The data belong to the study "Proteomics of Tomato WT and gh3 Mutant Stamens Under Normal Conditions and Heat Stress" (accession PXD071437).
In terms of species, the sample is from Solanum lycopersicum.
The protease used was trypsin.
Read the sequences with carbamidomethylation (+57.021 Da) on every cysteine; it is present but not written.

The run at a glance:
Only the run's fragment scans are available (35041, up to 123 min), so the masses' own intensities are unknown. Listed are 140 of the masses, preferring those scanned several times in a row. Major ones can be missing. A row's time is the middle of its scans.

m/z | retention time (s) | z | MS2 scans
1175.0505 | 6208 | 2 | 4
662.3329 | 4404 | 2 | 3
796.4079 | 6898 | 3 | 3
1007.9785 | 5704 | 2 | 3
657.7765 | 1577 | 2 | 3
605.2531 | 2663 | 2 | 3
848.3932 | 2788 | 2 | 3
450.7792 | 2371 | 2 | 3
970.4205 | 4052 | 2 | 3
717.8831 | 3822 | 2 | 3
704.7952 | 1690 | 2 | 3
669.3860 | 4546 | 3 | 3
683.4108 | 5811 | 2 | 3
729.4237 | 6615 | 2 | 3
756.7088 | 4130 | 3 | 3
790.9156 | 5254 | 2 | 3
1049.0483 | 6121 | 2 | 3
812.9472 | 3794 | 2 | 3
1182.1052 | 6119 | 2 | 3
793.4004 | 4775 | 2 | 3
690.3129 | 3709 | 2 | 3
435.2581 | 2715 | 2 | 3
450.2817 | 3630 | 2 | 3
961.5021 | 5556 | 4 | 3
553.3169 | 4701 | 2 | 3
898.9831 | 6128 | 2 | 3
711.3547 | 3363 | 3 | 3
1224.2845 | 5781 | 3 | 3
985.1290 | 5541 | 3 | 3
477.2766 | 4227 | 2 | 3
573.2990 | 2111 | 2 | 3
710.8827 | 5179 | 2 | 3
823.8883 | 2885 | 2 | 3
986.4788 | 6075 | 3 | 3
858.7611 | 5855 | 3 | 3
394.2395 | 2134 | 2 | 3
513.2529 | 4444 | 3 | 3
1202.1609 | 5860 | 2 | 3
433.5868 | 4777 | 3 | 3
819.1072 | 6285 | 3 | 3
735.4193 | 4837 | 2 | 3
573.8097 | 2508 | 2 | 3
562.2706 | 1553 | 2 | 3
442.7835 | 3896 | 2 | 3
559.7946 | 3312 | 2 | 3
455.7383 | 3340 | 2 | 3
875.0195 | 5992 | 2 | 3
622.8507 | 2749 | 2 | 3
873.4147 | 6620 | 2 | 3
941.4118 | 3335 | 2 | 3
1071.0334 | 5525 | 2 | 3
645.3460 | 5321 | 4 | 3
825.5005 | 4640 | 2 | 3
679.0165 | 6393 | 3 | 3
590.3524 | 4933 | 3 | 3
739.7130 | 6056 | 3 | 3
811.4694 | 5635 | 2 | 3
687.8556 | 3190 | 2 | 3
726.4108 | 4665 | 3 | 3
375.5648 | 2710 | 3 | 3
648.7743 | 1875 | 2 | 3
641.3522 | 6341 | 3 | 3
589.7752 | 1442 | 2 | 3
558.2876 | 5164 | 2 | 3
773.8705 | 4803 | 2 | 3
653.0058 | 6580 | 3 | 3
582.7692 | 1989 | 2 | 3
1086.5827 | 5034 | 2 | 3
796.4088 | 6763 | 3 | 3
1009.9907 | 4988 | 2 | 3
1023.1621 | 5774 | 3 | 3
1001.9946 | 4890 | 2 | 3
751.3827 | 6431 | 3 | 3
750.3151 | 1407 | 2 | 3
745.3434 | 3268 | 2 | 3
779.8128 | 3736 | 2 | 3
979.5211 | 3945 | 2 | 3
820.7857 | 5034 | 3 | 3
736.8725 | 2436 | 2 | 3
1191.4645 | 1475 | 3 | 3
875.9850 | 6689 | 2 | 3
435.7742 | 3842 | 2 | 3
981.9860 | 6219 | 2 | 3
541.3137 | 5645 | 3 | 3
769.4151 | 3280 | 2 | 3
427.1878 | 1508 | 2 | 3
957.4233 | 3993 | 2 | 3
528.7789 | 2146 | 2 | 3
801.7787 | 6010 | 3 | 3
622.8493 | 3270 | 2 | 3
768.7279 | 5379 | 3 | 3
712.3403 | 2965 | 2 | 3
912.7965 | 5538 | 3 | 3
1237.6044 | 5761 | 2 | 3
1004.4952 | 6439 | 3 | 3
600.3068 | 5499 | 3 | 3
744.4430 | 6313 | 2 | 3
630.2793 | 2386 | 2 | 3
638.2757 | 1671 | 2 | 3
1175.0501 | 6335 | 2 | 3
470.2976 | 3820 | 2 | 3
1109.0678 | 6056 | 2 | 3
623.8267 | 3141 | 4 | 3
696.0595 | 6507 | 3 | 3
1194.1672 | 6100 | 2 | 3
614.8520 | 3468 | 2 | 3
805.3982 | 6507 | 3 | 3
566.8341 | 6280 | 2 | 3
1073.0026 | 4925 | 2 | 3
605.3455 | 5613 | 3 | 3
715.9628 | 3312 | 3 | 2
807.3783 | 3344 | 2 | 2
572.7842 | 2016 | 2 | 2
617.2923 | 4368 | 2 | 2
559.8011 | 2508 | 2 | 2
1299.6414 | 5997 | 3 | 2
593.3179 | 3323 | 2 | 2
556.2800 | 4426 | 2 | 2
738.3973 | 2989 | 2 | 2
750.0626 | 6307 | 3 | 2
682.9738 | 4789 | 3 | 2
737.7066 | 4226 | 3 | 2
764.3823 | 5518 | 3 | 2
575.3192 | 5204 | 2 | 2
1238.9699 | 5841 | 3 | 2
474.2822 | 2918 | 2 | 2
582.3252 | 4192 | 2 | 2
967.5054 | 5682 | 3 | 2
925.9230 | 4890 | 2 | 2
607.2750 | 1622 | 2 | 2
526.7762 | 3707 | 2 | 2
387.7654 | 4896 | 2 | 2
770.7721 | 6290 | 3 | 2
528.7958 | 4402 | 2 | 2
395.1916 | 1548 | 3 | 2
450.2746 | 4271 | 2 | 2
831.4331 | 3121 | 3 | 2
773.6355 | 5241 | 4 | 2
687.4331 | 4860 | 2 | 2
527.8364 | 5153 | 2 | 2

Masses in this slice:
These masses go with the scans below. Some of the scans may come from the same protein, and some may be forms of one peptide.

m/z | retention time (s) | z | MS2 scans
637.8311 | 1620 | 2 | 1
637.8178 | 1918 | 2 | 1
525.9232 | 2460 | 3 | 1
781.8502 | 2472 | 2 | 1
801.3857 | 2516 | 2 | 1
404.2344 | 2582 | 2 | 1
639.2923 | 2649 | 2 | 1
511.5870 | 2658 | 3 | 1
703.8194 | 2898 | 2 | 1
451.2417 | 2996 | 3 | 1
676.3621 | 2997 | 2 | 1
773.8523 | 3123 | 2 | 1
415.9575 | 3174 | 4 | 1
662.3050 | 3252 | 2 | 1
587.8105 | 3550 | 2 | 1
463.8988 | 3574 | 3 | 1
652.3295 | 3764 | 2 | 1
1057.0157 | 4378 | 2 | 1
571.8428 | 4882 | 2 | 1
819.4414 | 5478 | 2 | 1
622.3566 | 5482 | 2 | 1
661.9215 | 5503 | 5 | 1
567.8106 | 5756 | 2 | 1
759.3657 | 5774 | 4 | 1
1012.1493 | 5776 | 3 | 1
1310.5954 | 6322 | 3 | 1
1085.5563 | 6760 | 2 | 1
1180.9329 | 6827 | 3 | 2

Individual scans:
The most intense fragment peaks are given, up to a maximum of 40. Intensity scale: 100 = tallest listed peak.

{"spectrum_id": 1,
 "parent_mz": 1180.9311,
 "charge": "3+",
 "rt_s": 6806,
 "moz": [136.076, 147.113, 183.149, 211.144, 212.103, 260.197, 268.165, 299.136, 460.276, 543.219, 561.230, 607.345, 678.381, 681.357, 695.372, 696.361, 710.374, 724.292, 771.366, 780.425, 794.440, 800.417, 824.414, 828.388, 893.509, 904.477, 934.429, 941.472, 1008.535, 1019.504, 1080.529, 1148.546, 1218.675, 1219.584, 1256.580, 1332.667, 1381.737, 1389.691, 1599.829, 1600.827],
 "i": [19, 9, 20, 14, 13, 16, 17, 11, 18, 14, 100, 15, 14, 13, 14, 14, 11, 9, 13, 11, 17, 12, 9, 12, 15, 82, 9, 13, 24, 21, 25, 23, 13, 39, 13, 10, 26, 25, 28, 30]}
Suggested sequence: IAGGPLGEVVDPLYPGGSFDPLGLAEDPEAFAELK, 0.99
Protein: Chlorophyll a-b binding protein 1B, chloroplastic (CAB1B, P07370) (or a close relative)
Fragment matches: immonium Y 136.076, y1 147.113, int PL-CO 183.149, int PL 211.144, int GGP 212.103, y2 260.197, int GPL 268.165, int PGGS 299.136, y4 460.276, int PGGSFD 561.230, y5 607.345, y6 678.381, b8 695.372, b9 794.440, y15 2+ 800.417, b10 893.509, y8 904.477, b11 1008.535, y9 1019.504, y21 2+ 1080.529, y10 1148.546, b13 1218.675, y11 1219.584, y12 1332.667, b14 1381.737, y13 1389.691, y15 1599.829, y15 13C 1600.827

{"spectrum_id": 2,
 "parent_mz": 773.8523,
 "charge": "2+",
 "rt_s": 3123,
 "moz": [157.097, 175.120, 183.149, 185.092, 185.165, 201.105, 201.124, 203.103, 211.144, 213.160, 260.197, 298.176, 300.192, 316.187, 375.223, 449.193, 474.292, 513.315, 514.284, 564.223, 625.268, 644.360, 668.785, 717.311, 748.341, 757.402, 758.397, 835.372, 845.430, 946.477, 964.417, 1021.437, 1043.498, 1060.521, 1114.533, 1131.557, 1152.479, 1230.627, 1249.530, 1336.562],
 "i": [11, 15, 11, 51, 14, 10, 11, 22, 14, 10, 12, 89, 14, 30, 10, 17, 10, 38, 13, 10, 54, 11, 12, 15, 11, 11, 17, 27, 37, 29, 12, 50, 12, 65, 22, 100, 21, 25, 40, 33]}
Suggested sequence: IPSPMGESAIDCNR, 0.99
Protein: Aspartic proteinase (A0A3Q7EQQ1)
Fragment matches: int PS-CO 157.097, y1 175.120, a2 183.149, int PS 185.092, b2 211.144, b3 298.176, y3 449.193, y4 564.223, y11 2+ 625.268, y12 2+ 668.785, y13 2+ 717.311, y6 748.341, y7 835.372, y8 964.417, y9 1021.437, y10 1152.479, y11 1249.530, y12 1336.562

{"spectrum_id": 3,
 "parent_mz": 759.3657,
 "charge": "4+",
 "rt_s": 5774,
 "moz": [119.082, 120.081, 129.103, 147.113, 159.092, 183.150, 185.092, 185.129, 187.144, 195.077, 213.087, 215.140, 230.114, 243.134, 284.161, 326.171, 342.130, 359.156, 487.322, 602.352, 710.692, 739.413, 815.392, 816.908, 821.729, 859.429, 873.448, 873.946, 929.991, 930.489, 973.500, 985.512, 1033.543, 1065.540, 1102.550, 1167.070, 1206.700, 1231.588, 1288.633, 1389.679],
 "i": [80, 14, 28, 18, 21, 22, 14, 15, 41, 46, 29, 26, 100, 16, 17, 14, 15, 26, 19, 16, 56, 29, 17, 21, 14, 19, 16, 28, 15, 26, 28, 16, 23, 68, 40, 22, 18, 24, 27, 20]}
Suggested sequence: TQETLEEGCQLIDKTWESFHDVQLK, 0.99
Protein: Succinate dehydrogenase [ubiquinone] flavoprotein subunit, mitochondrial (LOC101256641, A0A3Q7F7G5)
Fragment matches: immonium F 120.081, y1-H2O 129.103, y1 147.113, immonium W 159.092, int TL-CO 187.144, b2-NH3 213.087, int TL 215.140, b2 230.114, int LE 243.134, b3-NH3 342.130, b3 359.156, y4 487.322, y5 602.352, y6 739.413, y13 2+ 816.908, y14 2+ 873.448, y14 2+ 13C 873.946, y15 2+ 929.991, y15 2+ 13C 930.489, y8 973.500, y16-NH3 2+ 985.512, y9 1102.550, y19 2+ 1167.070, y20 2+ 1231.588, y10 1288.633, y11 1389.679

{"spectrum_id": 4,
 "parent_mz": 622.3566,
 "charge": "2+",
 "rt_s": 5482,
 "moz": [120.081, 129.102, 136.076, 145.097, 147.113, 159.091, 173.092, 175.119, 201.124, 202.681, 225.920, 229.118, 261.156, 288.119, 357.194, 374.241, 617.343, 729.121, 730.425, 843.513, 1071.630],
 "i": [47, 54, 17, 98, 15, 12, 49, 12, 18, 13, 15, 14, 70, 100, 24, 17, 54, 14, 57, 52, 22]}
Suggested sequence: TADILLGWINK, 0.99
Protein: Sulfhydryl oxidase (LOC101249724, A0A3Q7FXN5)
Fragment matches: y1-H2O 129.102, a2 145.097, y1 147.113, immonium W 159.091, b2 173.092, int DI-CO 201.124, int DI 229.118, y2 261.156, b3 288.119, int LGW 357.194, y3 374.241, y5 617.343, y6 730.425, y7 843.513, y9 1071.630

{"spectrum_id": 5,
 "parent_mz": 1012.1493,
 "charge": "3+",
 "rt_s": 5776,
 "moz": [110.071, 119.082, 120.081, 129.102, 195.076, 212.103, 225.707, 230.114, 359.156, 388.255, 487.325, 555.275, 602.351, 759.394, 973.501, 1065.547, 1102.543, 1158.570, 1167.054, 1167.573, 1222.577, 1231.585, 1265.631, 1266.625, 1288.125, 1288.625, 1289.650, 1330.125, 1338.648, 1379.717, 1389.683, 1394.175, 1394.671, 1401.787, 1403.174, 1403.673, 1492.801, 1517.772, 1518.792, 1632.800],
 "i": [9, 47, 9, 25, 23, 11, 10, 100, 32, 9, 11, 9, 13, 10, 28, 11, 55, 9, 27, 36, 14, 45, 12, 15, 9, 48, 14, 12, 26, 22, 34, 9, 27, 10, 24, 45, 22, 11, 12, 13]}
Same neutral mass as scan 3, at another charge and at about the same time. Recurring here: that scan's y4, y5, y8, y9, y10, y11, y19 2+ and y20 2+.
Suggested sequence: TQETLEEGCQLIDKTWESFHDVQLK, 0.99
Protein: Succinate dehydrogenase [ubiquinone] flavoprotein subunit, mitochondrial (LOC101256641, A0A3Q7F7G5)
Fragment matches: immonium H 110.071, immonium F 120.081, y1-H2O 129.102, b2-H2O 212.103, b2 230.114, b3 359.156, y3 388.255, y4 487.325, b5-H2O 555.275, y5 602.351, y12 2+ 759.394, y8 973.501, y9 1102.543, y19 2+ 1167.054, y20-H2O 2+ 1222.577, y20 2+ 1231.585, y21 2+ 1288.125, y10 1288.625, y22-NH3 2+ 1330.125, y22 2+ 1338.648, y11 1389.683, y23-H2O 2+ 1394.175, y23-NH3 2+ 1394.671, y23 2+ 1403.174, y23 2+ 13C 1403.673, y12 1517.772, y13 1632.800

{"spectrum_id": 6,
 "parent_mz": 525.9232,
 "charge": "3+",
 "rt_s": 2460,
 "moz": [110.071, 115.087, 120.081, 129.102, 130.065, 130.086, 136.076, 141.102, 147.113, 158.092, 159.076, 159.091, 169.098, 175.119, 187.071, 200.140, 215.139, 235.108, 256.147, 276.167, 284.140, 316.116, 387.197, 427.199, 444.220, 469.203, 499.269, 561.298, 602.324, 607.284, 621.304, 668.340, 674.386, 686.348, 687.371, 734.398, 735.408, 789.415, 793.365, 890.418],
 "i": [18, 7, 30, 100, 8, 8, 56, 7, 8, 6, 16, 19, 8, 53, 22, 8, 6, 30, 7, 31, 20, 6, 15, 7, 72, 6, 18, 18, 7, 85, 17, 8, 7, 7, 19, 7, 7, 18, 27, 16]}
Suggested sequence: AKPASSGSPWYGPDR, 0.98
Protein: a variant or close relative of Chlorophyll a-b binding protein 1B, chloroplastic (CAB1B, P07370)
Fragment matches: immonium Y 136.076, int PA-CO 141.102, y1-NH3 158.092, int AS 159.076, immonium W 159.091, int PA 169.098, y1 175.119, b2 200.140, int PW-CO 256.147, int PW 284.140, y3 387.197, y4-NH3 427.199, y4 444.220, y5 607.284, b8-H2O 668.340, b8 686.348, y6 793.365, y7 890.418

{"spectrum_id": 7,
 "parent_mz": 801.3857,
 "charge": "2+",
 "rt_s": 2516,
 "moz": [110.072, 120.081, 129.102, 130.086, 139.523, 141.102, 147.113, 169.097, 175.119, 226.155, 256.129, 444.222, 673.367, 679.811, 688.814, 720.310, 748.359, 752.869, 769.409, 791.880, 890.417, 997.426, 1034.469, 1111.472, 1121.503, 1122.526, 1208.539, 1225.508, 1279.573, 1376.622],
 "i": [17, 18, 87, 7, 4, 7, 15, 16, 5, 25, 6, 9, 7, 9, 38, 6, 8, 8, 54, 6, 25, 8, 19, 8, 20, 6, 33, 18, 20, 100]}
Suggested sequence: PKPASSGSPWYGPDR, 0.99
Protein: a variant or close relative of Chlorophyll a-b binding protein 1B, chloroplastic (CAB1B, P07370)
Fragment matches: int PA-CO 141.102, int PA 169.097, y1 175.119, b2 226.155, int PAS 256.129, y4 444.222, y13-H2O 2+ 679.811, y13 2+ 688.814, y14 2+ 752.869, y7 890.417, y9 1034.469, y10 1121.503, y11 1208.539, y12 1279.573, y13 1376.622

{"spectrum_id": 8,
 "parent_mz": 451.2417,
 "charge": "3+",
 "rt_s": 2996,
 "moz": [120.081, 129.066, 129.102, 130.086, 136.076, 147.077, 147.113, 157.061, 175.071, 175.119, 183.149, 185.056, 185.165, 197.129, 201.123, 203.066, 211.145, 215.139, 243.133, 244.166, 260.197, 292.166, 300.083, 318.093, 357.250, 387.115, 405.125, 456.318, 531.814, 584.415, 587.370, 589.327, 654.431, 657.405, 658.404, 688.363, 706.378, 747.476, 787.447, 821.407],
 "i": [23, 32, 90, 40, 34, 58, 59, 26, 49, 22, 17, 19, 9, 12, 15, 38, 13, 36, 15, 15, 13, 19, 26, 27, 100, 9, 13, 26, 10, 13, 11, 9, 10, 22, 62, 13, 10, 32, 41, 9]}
Suggested sequence: SSDSDIYKVPLK, 0.99
Protein: Aspartic proteinase (A0A3Q7EQQ1)
Fragment matches: y1-H2O 129.102, y1-NH3 130.086, immonium Y 136.076, a2 147.077, y1 147.113, b2-H2O 157.061, b2 175.071, int PL-CO 183.149, int SD-H2O 185.056, int VP 197.129, int SD 203.066, int PL 211.145, y2 260.197, int YK 292.166, int DSD-H2O 300.083, int DSD 318.093, y3 357.250, int SDSD 405.125, y4 456.318, y9 2+ 531.814, y5 584.415, y10 2+ 589.327, y6 747.476

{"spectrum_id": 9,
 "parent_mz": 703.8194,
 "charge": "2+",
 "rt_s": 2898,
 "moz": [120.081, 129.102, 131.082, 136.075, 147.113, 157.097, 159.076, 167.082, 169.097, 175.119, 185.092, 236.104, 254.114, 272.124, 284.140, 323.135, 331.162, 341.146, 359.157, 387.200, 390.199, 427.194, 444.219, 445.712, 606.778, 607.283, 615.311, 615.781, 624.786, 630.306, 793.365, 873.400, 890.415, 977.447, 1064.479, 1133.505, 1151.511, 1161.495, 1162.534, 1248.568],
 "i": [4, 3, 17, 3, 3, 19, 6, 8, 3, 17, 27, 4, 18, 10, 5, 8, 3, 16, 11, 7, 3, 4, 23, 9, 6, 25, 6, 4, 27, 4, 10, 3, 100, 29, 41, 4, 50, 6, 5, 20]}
Suggested sequence: SAPSSSPWYGPDR, 0.99
Protein: Chlorophyll a-b binding protein 1B, chloroplastic (CAB1B, P07370)
Fragment matches: a2 131.082, immonium Y 136.075, int PS-CO 157.097, b2 159.076, int PS-H2O 167.082, int AP 169.097, y1 175.119, int PS 185.092, int PSS-H2O 254.114, int PSS 272.124, int PW 284.140, int PSSS 359.157, y3 387.200, y4-NH3 427.194, y4 444.219, y7 2+ 445.712, y5 607.283, y11-H2O 2+ 615.781, y11 2+ 624.786, y6 793.365, y7 890.415, y8 977.447, y9 1064.479, y10-H2O 1133.505, y10 1151.511, y11 1248.568

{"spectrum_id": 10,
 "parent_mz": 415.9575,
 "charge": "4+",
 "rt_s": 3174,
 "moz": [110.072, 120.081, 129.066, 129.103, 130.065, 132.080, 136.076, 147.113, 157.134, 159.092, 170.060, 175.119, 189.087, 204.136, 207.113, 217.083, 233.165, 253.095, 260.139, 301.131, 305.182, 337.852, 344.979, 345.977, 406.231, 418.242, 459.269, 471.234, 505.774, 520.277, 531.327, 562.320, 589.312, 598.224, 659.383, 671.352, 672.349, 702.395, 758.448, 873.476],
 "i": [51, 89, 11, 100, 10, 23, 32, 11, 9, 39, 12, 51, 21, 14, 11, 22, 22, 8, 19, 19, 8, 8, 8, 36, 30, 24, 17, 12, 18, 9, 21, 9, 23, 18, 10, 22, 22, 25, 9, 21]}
Suggested sequence: TWESFHDVQLKDR, 0.99
Protein: Succinate dehydrogenase [ubiquinone] flavoprotein subunit, mitochondrial (LOC101256641, A0A3Q7F7G5)
Fragment matches: immonium H 110.072, immonium F 120.081, immonium W 159.092, y1 175.119, a2 260.139, y3 418.242, y8 2+ 505.774, y4 531.327, y5 659.383, y6 758.448, y7 873.476
Probable co-eluting peptide: YHLGLTGVTTGK (3+, m/z 416.23): y1 147.113, y2 204.136, b2 301.131, y3 305.182, y4 406.231, b4 471.234, y6 562.320

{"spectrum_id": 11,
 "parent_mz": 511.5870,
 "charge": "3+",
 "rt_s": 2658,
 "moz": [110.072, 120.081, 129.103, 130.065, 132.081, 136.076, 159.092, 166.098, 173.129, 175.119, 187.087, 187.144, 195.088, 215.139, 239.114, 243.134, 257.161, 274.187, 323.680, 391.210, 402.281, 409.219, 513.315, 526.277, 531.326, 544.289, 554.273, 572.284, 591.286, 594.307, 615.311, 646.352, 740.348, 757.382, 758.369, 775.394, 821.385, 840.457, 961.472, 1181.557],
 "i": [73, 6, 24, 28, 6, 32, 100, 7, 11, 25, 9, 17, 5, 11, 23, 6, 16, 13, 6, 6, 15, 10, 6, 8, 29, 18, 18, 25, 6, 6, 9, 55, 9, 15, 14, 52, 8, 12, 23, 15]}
Suggested sequence: HTIGYWEDEKVR, 0.99
Protein: Succinate dehydrogenase [ubiquinone] flavoprotein subunit, mitochondrial (LOC101256641, A0A3Q7F7G5)
Fragment matches: immonium H 110.072, immonium Y 136.076, immonium W 159.092, y1 175.119, int TI-CO 187.144, int TI 215.139, b2 239.114, y2-NH3 257.161, y2 274.187, y5 2+ 323.680, b4-H2O 391.210, y3 402.281, b4 409.219, y4-H2O 513.315, y4 531.326, a5 544.289, b5-H2O 554.273, b5 572.284, y9 2+ 591.286, y5 646.352, b6-H2O 740.348, y6-H2O 757.382, b6 758.369, y6 775.394, y7 961.472, y9 1181.557

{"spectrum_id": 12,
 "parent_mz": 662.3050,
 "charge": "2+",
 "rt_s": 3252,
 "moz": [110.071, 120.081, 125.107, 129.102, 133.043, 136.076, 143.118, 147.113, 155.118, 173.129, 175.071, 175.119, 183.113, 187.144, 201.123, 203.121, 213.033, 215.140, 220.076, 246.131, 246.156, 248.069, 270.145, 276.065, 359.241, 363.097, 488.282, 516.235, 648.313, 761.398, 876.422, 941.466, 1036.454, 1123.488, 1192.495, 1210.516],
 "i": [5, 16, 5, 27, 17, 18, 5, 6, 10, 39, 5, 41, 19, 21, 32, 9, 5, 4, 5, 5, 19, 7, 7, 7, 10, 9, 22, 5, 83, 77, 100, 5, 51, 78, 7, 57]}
Suggested sequence: LSSCDLCEIAR, 0.99
Protein: AMP deaminase (LOC101246464, A0A3Q7HYM8)
Fragment matches: immonium C(cam) 133.043, a2 173.129, int SS 175.071, y1 175.119, b2-H2O 183.113, b2 201.123, int SC-CO 220.076, y2 246.156, int SC 248.069, b3-H2O 270.145, int CD 276.065, y3 359.241, int SCD 363.097, y4 488.282, y5 648.313, y6 761.398, y7 876.422, y8 1036.454, y9 1123.488, y10 1210.516

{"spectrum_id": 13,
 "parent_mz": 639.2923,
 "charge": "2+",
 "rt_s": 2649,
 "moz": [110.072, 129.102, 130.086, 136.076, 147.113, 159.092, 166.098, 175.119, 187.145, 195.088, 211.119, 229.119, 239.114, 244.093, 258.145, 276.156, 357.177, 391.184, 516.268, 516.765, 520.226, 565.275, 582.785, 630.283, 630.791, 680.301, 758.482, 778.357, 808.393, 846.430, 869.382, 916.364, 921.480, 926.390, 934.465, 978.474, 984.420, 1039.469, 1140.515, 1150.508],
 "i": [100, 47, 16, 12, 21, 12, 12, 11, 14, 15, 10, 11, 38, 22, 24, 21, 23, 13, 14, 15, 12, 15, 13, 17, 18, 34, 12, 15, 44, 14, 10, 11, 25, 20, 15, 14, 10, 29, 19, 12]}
Against scan 11, the neutral mass is about 255.17 Da lighter. Shared peaks include scan 11's b2. Moved by the same mass: that scan's y3 to 147.113 (y1 here), y4 to 276.156 (y2 here), y5 to 391.184 (y3 here), y6 to 520.226 (y4 here), y9 to 926.390 (y7 here).
Suggested sequence: HTIGYWEDEK, 0.99
Protein: Succinate dehydrogenase [ubiquinone] flavoprotein subunit, mitochondrial (LOC101256641, A0A3Q7F7G5)
Fragment matches: immonium H 110.072, y1-H2O 129.102, y1-NH3 130.086, immonium Y 136.076, y1 147.113, immonium W 159.092, a2 211.119, b2 239.114, y2-H2O 258.145, y2 276.156, y3 391.184, y4 520.226, prec-H2O 2+ 630.283, prec-H2O 2+ 13C 630.791, y7 926.390, b8-H2O 984.420, y8 1039.469, y9 1140.515

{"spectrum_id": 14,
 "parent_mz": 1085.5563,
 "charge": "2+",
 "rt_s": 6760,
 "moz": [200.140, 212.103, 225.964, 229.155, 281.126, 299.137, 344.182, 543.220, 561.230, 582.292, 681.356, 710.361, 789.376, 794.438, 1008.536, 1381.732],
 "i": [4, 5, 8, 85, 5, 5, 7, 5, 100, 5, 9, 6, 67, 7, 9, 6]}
Relative to scan 1, the neutral mass is about 1370.67 Da lighter. The peaks in common include scan 1's b9, b11 and b14. Moved by the same mass: scan 1's y15 to 229.155 (y2 here).
Suggested sequence: IAGGPLGEVVDPLYPGGSFDPL, 0.60
Protein: Chlorophyll a-b binding protein 1B, chloroplastic (CAB1B, P07370) (or a close relative), if the peptide is right
Fragment matches: int GGP 212.103, y2 229.155, int PGGS 299.137, y3 344.182, int PGGSFD 561.230, y8 789.376, b9 794.438, b11 1008.536, b14 1381.732

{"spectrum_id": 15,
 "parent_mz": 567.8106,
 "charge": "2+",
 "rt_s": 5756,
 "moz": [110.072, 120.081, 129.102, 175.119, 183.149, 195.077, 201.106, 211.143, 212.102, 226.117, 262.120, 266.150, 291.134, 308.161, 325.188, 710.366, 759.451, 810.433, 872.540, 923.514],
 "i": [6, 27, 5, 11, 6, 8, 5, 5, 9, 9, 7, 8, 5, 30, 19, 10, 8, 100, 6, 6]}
Suggested sequence: NPLPMFFLR, 0.90
Protein: AMP deaminase (LOC101246464, A0A3Q7HYM8)
Fragment matches: immonium F 120.081, y1 175.119, int PL-CO 183.149, b2-NH3 195.077, int PL 211.143, b2 212.102, b3-NH3 308.161, b3 325.188, y6 810.433, y7 923.514

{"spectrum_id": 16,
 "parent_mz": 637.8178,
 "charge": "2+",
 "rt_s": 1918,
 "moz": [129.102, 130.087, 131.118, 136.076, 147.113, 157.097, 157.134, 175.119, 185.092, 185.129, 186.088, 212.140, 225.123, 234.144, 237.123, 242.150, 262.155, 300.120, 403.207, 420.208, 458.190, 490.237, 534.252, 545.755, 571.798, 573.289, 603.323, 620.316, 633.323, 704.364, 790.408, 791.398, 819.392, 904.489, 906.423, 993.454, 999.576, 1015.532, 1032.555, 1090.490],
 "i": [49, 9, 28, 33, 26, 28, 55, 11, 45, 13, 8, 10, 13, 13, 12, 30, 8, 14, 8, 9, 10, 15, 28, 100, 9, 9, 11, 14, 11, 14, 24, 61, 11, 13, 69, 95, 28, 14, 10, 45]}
Suggested sequence: LAPSSSEISGNGR, 0.99
Protein: a variant or close relative of Chlorophyll a-b binding protein 1B, chloroplastic (CAB1B, P07370)
Fragment matches: a2 157.134, y1 175.119, b2 185.129, y4 403.207, y5 490.237, y11 2+ 545.755, y6 603.323, y8 819.392, y9 906.423, y10 993.454

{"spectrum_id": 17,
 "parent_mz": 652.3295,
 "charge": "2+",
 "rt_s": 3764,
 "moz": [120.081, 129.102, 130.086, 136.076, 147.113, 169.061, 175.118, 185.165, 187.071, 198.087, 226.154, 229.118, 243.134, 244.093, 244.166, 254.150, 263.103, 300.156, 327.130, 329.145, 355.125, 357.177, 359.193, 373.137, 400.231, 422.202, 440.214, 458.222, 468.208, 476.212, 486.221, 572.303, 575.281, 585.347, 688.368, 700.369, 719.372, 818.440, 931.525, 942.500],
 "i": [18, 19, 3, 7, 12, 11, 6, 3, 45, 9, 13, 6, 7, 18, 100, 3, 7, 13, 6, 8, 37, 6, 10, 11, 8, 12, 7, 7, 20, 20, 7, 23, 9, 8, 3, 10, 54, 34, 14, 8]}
Suggested sequence: EGGELVFGGVDPK, 0.99
Protein: Aspartic proteinase (A0A3Q7EQQ1)
Fragment matches: immonium F 120.081, y1-H2O 129.102, y1-NH3 130.086, y1 147.113, b2-H2O 169.061, b2 187.071, y2-H2O 226.154, int EL 243.134, b3 244.093, y2 244.166, int GEL 300.156, int GGVD 329.145, b4-H2O 355.125, int GGEL 357.177, y3 359.193, b4 373.137, a5 458.222, b5-H2O 468.208, b5 486.221, y6 572.303, y7 719.372, y8 818.440, y9 931.525

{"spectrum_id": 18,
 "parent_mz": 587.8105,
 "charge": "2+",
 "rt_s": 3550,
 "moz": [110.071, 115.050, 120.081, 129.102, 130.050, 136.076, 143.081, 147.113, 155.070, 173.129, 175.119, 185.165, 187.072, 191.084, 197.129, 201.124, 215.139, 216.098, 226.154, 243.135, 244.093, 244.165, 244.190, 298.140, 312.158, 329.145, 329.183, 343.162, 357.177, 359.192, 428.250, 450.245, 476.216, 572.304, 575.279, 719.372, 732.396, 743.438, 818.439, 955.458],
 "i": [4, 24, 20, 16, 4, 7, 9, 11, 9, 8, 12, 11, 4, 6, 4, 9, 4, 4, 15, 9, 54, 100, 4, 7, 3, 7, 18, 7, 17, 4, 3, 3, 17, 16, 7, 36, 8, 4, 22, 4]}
Relative to scan 17, this peptide measures about 129.04 Da lighter. Shared peaks include scan 17's y1, y2, y3, y6, y7 and y8. Moved by the same mass: scan 17's b3 to 115.050 (b2 here), b4 to 244.093 (b3 here), b5 to 357.177 (b4 here).
Suggested sequence: GGELVFGGVDPK, 0.65 or GGEIVFGGVDPK, 0.35
Protein: Aspartic proteinase (A0A3Q7EQQ1)
Fragment matches, assuming the first: b2 115.050, immonium F 120.081, y1-H2O 129.102, y1 147.113, int GE 187.072, int EL-CO 215.139, a3 216.098, y2-H2O 226.154, int EL 243.135, b3 244.093, y2 244.165, int VDP 312.158, int GGVD 329.145, a4 329.183, b4 357.177, y3 359.192, y6 572.304, y7 719.372, y8 818.439

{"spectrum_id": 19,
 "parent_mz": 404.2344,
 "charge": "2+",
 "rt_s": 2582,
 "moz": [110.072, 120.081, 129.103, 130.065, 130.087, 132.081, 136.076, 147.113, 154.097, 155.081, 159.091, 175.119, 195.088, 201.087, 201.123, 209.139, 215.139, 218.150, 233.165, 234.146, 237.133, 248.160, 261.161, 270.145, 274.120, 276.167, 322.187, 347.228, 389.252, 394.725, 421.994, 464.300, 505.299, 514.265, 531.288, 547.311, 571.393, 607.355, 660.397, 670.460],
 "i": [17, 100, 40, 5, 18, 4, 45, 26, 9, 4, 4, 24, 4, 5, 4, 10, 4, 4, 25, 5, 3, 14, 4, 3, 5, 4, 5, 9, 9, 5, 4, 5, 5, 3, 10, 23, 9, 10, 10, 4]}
Suggested sequence: FLAEVTK, 0.80
Protein: a variant or close relative of AMP deaminase (LOC101246464, A0A3Q7HYM8), if the peptide is right
Fragment matches: immonium F 120.081, y1-H2O 129.103, y1-NH3 130.087, y1 147.113, int AE 201.087, int VT 201.123, a2 233.165, y2 248.160, b2 261.161, y6-NH3 2+ 322.187, y3 347.228, y5 547.311, y6 660.397

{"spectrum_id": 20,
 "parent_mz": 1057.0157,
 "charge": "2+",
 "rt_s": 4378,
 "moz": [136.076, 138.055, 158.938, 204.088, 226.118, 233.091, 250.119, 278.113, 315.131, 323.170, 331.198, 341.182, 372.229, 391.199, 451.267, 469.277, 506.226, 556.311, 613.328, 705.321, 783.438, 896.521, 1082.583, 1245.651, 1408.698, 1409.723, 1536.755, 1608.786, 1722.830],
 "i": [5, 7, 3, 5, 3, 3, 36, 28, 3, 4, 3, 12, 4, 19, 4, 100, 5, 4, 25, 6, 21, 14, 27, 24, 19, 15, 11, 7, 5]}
Suggested sequence: NYLDAQYYGEIGIGSPPQK, 0.99
Protein: Aspartic proteinase (A0A3Q7EQQ1)
Fragment matches: immonium Y 136.076, int PQ 226.118, a2 250.119, b2 278.113, int DAQ 315.131, int PPQ 323.170, y3 372.229, b3 391.199, y4-H2O 451.267, y4 469.277, b4 506.226, y5 556.311, y6 613.328, b6 705.321, y8 783.438, y9 896.521, y11 1082.583, y12 1245.651, y13 1408.698, y14 1536.755, y16 1722.830

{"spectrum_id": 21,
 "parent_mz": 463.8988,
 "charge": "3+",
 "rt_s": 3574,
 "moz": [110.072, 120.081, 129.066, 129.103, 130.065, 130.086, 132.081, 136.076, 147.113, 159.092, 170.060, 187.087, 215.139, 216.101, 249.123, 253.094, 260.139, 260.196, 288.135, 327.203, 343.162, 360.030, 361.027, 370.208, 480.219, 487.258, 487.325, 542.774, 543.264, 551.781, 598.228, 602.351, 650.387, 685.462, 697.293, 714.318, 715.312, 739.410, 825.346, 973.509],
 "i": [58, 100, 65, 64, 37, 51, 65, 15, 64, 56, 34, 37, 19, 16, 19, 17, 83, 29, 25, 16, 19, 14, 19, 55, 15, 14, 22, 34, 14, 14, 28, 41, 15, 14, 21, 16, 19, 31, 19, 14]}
Compared with scan 10, this peptide measures about 271.13 Da lighter. Shifted by that mass, divided by the ion's charge: scan 10's y3 to 147.113 (y1 here), y4 to 260.196 (y2 here), y6 to 487.325 (y4 here), y7 to 602.351 (y5 here), y8 2+ to 370.208 (y6 2+ here).
Suggested sequence: TWESFHDVQLK, 0.99
Protein: Succinate dehydrogenase [ubiquinone] flavoprotein subunit, mitochondrial (LOC101256641, A0A3Q7F7G5)
Fragment matches: immonium H 110.072, immonium F 120.081, y1-H2O 129.103, y1-NH3 130.086, y1 147.113, immonium W 159.092, int HD 253.094, a2 260.139, y2 260.196, b2 288.135, int DVQ 343.162, y6 2+ 370.208, int HDVQ 480.219, y8 2+ 487.258, y4 487.325, y9-H2O 2+ 542.774, y9-NH3 2+ 543.264, y9 2+ 551.781, y5 602.351, y6 739.410, y8 973.509

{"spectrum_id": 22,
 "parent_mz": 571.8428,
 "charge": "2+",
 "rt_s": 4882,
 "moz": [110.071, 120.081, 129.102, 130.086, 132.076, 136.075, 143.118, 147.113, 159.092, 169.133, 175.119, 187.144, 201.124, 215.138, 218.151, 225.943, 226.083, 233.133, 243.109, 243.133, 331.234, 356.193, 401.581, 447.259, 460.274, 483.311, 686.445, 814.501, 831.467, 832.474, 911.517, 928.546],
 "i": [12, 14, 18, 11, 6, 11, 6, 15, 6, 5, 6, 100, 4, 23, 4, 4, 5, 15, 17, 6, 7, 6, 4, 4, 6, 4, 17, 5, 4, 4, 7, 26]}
Suggested sequence: TLNQLLELAK, 0.99
Protein: AMP deaminase (LOC101246464, A0A3Q7HYM8)
Fragment matches: y1-H2O 129.102, y1-NH3 130.086, y1 147.113, a2 187.144, y2-NH3 201.124, b2 215.138, y2 218.151, int NQ 243.109, int LE 243.133, y3 331.234, int LNQ 356.193, y4 460.274, y6 686.445, y7 814.501, y8-NH3 911.517, y8 928.546

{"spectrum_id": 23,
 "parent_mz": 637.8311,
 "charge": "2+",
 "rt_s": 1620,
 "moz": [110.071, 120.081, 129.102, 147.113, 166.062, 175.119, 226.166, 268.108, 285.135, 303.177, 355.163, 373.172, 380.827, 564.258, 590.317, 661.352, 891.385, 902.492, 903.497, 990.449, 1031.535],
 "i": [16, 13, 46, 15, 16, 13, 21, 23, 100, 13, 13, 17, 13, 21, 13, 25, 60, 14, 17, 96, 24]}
Suggested sequence: DKELQAGVGTEK, 0.90
Protein: Sulfhydryl oxidase (LOC101249724, A0A3Q7FXN5)
Fragment matches: y1-H2O 129.102, y1 147.113, b3-H2O 355.163, b3 373.172, y6 590.317, y7 661.352, y9 902.492, y10 1031.535

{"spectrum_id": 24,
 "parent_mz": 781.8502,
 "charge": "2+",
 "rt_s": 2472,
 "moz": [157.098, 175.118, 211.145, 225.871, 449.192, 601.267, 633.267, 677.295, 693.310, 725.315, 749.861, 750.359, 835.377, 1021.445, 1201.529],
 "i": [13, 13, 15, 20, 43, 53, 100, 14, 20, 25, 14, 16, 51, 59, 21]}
Against scan 2, the neutral mass is about 16.00 Da heavier. Recurring here: scan 2's b2, y1, y3, y7 and y9. Shifted by that mass, divided by the ion's charge: that scan's y11 2+ to 633.267, y13 2+ to 725.315.
Suggested sequence: IPSPM(+15.99)GESAIDCNR, 0.99
Protein: Aspartic proteinase (A0A3Q7EQQ1)
Fragment matches: y1 175.118, b2 211.145, y3 449.192, y11-CH4SO 2+ 601.267, y11 2+ 633.267, y5 677.295, y13-CH4SO 2+ 693.310, y13 2+ 725.315, y7 835.377, y9 1021.445, y11-CH4SO 1201.529

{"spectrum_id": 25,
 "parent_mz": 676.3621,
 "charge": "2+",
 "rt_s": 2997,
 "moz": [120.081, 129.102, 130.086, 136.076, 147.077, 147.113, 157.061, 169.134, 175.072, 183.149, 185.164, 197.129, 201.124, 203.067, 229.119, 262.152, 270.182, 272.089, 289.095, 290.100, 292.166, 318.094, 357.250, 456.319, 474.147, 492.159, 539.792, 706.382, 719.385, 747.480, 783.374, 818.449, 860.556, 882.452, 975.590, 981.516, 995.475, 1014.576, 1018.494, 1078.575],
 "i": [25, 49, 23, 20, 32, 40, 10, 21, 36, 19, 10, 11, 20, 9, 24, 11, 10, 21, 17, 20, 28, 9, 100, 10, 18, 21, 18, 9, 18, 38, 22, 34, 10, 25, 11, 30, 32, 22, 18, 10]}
Same neutral mass as scan 8, in a different charge state and at about the same time. Shared peaks include that scan's b2, y1, y3, y4 and y6.
Suggested sequence: SSDSDIYKVPLK, 0.99
Protein: Aspartic proteinase (A0A3Q7EQQ1)
Fragment matches: y1-H2O 129.102, y1-NH3 130.086, immonium Y 136.076, a2 147.077, y1 147.113, b2-H2O 157.061, int VP-CO 169.134, b2 175.072, int VP 197.129, int DI-CO 201.124, int SD 203.067, int DI 229.119, b3-H2O 272.089, b3 290.100, int YK 292.166, int DSD 318.094, y3 357.250, y4 456.319, b5-H2O 474.147, b5 492.159, y6 747.480, y7 860.556, y8 975.590, b9 995.475

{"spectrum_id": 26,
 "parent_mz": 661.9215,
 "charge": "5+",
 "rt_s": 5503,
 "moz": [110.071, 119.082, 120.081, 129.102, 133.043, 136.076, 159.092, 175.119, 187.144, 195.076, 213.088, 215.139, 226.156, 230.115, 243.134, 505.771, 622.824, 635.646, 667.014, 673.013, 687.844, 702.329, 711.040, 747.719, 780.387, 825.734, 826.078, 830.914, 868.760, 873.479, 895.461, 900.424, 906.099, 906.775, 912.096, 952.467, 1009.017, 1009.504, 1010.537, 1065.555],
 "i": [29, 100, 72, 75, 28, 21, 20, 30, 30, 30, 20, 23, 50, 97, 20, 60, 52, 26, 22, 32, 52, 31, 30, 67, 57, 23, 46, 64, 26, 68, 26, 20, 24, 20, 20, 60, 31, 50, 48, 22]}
Compared with scan 3, this peptide measures about 271.14 Da heavier. Shared peaks include scan 3's b2. Shifted by that mass, divided by the ion's charge: scan 3's y5 to 873.479 (y7 here), y6 to 1010.537 (y8 here), y13 2+ to 952.467 (y15 2+ here), y14 2+ to 1009.017 (y16 2+ here), y15 2+ to 1065.555 (y17 2+ here).
Suggested sequence: TQETLEEGCQLIDKTWESFHDVQLKDR, 0.90
Protein: Succinate dehydrogenase [ubiquinone] flavoprotein subunit, mitochondrial (LOC101256641, A0A3Q7F7G5)
Fragment matches: immonium H 110.071, immonium F 120.081, immonium C(cam) 133.043, immonium W 159.092, y1 175.119, int TL-CO 187.144, b2-NH3 213.088, int TL 215.139, b2 230.115, int LE 243.134, y8 2+ 505.771, y10 2+ 622.824, y16 3+ 673.013, b6 702.329, y12 2+ 780.387, y20 3+ 825.734, y13 2+ 830.914, y21 3+ 868.760, y7 873.479, y15 2+ 952.467, y16 2+ 1009.017, y8 1010.537, y17 2+ 1065.555

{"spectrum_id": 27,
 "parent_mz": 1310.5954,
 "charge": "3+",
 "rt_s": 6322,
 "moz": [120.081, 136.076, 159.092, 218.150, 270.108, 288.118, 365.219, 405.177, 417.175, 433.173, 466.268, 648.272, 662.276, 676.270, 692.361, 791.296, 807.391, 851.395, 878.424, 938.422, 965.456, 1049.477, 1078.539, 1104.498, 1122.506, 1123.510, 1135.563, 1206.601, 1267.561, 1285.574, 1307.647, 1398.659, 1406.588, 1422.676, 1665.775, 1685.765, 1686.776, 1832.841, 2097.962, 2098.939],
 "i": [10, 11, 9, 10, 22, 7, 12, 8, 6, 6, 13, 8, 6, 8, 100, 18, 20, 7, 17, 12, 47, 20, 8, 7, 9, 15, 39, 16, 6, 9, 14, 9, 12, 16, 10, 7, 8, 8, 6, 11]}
Suggested sequence: YLGPFSGESPSYLTGEFPGDYGWDTAGLSADPETFAK, 0.99
Protein: Chlorophyll a-b binding protein 1B, chloroplastic (CAB1B, P07370) (or a close relative)
Fragment matches: immonium F 120.081, immonium Y 136.076, immonium W 159.092, y2 218.150, int PGD 270.108, int TGE 288.118, y3 365.219, int FPGD 417.175, int PGDY 433.173, y4 466.268, int PGDYGW 676.270, y6 692.361, y7 807.391, b8 851.395, y8 878.424, b9 938.422, y9 965.456, y20 2+ 1049.477, y10 1078.539, b11-H2O 1104.498, b11 1122.506, y11 1135.563, y12 1206.601, b12-H2O 1267.561, b12 1285.574, y13 1307.647, b13 1398.659, y14 1422.676, y16 1665.775, b16 1685.765, b16 13C 1686.776, b17 1832.841

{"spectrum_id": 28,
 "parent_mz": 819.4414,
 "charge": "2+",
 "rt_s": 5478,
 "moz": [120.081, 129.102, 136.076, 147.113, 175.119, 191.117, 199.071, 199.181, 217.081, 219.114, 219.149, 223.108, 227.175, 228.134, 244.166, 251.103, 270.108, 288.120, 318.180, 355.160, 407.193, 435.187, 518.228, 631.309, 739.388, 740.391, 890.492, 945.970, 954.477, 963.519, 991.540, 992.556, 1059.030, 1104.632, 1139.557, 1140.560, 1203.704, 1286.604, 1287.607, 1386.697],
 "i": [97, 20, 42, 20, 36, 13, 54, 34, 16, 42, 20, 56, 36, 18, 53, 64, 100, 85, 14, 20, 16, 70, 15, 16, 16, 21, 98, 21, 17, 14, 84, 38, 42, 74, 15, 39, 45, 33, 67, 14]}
Suggested sequence: DTAFVLTPEQYILK, 0.99
Protein: Aspartic proteinase (A0A3Q7EQQ1)
Fragment matches: immonium F 120.081, y1-H2O 129.102, immonium Y 136.076, y1 147.113, int AF-CO 191.117, b2-H2O 199.071, int IL-CO 199.181, b2 217.081, int AF 219.114, int IL 227.175, b3-H2O 270.108, b3 288.120, int AFV 318.180, int PEQ 355.160, a4 407.193, b4 435.187, int PEQY 518.228, int PEQYI 631.309, y7 890.492, y8 991.540, y9 1104.632, y10 1203.704

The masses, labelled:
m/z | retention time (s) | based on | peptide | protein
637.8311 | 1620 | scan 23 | DKELQAGVGTEK | Sulfhydryl oxidase (A0A3Q7FXN5)
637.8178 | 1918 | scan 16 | LAPSSSEISGNGR | a variant or close relative of CAB1B
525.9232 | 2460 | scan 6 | AKPASSGSPWYGPDR | a variant or close relative of CAB1B
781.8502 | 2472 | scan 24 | IPSPM(+15.99)GESAIDCNR | Aspartic proteinase (A0A3Q7EQQ1)
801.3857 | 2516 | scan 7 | PKPASSGSPWYGPDR | a variant or close relative of CAB1B
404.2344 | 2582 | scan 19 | FLAEVTK (uncertain) | a variant or close relative of AMP deaminase (A0A3Q7HYM8), if the peptide is right
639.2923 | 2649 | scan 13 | HTIGYWEDEK | Succinate dehydrogenase [ubiquinone] flavoprotein subunit, mitochondrial (A0A3Q7F7G5)
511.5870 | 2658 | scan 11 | HTIGYWEDEKVR | Succinate dehydrogenase [ubiquinone] flavoprotein subunit, mitochondrial (A0A3Q7F7G5)
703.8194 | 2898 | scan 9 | SAPSSSPWYGPDR | CAB1B
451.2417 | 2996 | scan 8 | SSDSDIYKVPLK | Aspartic proteinase (A0A3Q7EQQ1)
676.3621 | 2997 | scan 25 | SSDSDIYKVPLK | Aspartic proteinase (A0A3Q7EQQ1)
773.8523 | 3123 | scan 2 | IPSPMGESAIDCNR | Aspartic proteinase (A0A3Q7EQQ1)
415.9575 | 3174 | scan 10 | TWESFHDVQLKDR | Succinate dehydrogenase [ubiquinone] flavoprotein subunit, mitochondrial (A0A3Q7F7G5)
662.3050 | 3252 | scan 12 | LSSCDLCEIAR | AMP deaminase (A0A3Q7HYM8)
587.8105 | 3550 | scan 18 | GGELVFGGVDPK (I or L uncertain) | Aspartic proteinase (A0A3Q7EQQ1)
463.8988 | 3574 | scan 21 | TWESFHDVQLK | Succinate dehydrogenase [ubiquinone] flavoprotein subunit, mitochondrial (A0A3Q7F7G5)
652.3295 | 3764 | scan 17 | EGGELVFGGVDPK | Aspartic proteinase (A0A3Q7EQQ1)
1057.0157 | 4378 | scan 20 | NYLDAQYYGEIGIGSPPQK | Aspartic proteinase (A0A3Q7EQQ1)
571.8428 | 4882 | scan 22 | TLNQLLELAK | AMP deaminase (A0A3Q7HYM8)
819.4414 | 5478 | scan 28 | DTAFVLTPEQYILK | Aspartic proteinase (A0A3Q7EQQ1)
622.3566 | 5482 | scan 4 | TADILLGWINK | Sulfhydryl oxidase (A0A3Q7FXN5)
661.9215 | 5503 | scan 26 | TQETLEEGCQLIDKTWESFHDVQLKDR | Succinate dehydrogenase [ubiquinone] flavoprotein subunit, mitochondrial (A0A3Q7F7G5)
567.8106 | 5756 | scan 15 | NPLPMFFLR | AMP deaminase (A0A3Q7HYM8)
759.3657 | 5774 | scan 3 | TQETLEEGCQLIDKTWESFHDVQLK | Succinate dehydrogenase [ubiquinone] flavoprotein subunit, mitochondrial (A0A3Q7F7G5)
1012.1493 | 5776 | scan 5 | TQETLEEGCQLIDKTWESFHDVQLK | Succinate dehydrogenase [ubiquinone] flavoprotein subunit, mitochondrial (A0A3Q7F7G5)
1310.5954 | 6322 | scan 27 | YLGPFSGESPSYLTGEFPGDYGWDTAGLSADPETFAK | CAB1B (or a close relative)
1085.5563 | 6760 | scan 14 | IAGGPLGEVVDPLYPGGSFDPL (uncertain) | CAB1B (or a close relative), if the peptide is right
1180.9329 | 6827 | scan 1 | IAGGPLGEVVDPLYPGGSFDPLGLAEDPEAFAELK | CAB1B (or a close relative)

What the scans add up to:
- Scans 1, 6, 7, 9, 16 and 27: 6 peptides of Chlorophyll a-b binding protein 1B, chloroplastic (CAB1B, P07370) or of its close relatives. Scan 14 may belong here too.
- Scans 2, 8, 17, 18, 20, 24, 25 and 28: 6 peptides of Aspartic proteinase (A0A3Q7EQQ1). These scans cover residues 65-95, 233-245, 414-427 and 440-453 of its 534 residues.
- Scans 3, 5, 10, 11, 13, 21 and 26: 6 peptides of Succinate dehydrogenase [ubiquinone] flavoprotein subunit, mitochondrial (LOC101256641, A0A3Q7F7G5). These scans cover residues 513-539 and 593-604 of its 629 residues.
- Scans 4 and 23: 2 peptides of Sulfhydryl oxidase (LOC101249724, A0A3Q7FXN5). These scans cover residues 160-170 and 452-463 of its 514 residues.
- Scans 12, 15 and 22: 3 peptides of AMP deaminase (LOC101246464, A0A3Q7HYM8). These scans cover residues 30-39, 712-720 and 754-764 of its 832 residues. Scan 19 may belong here too.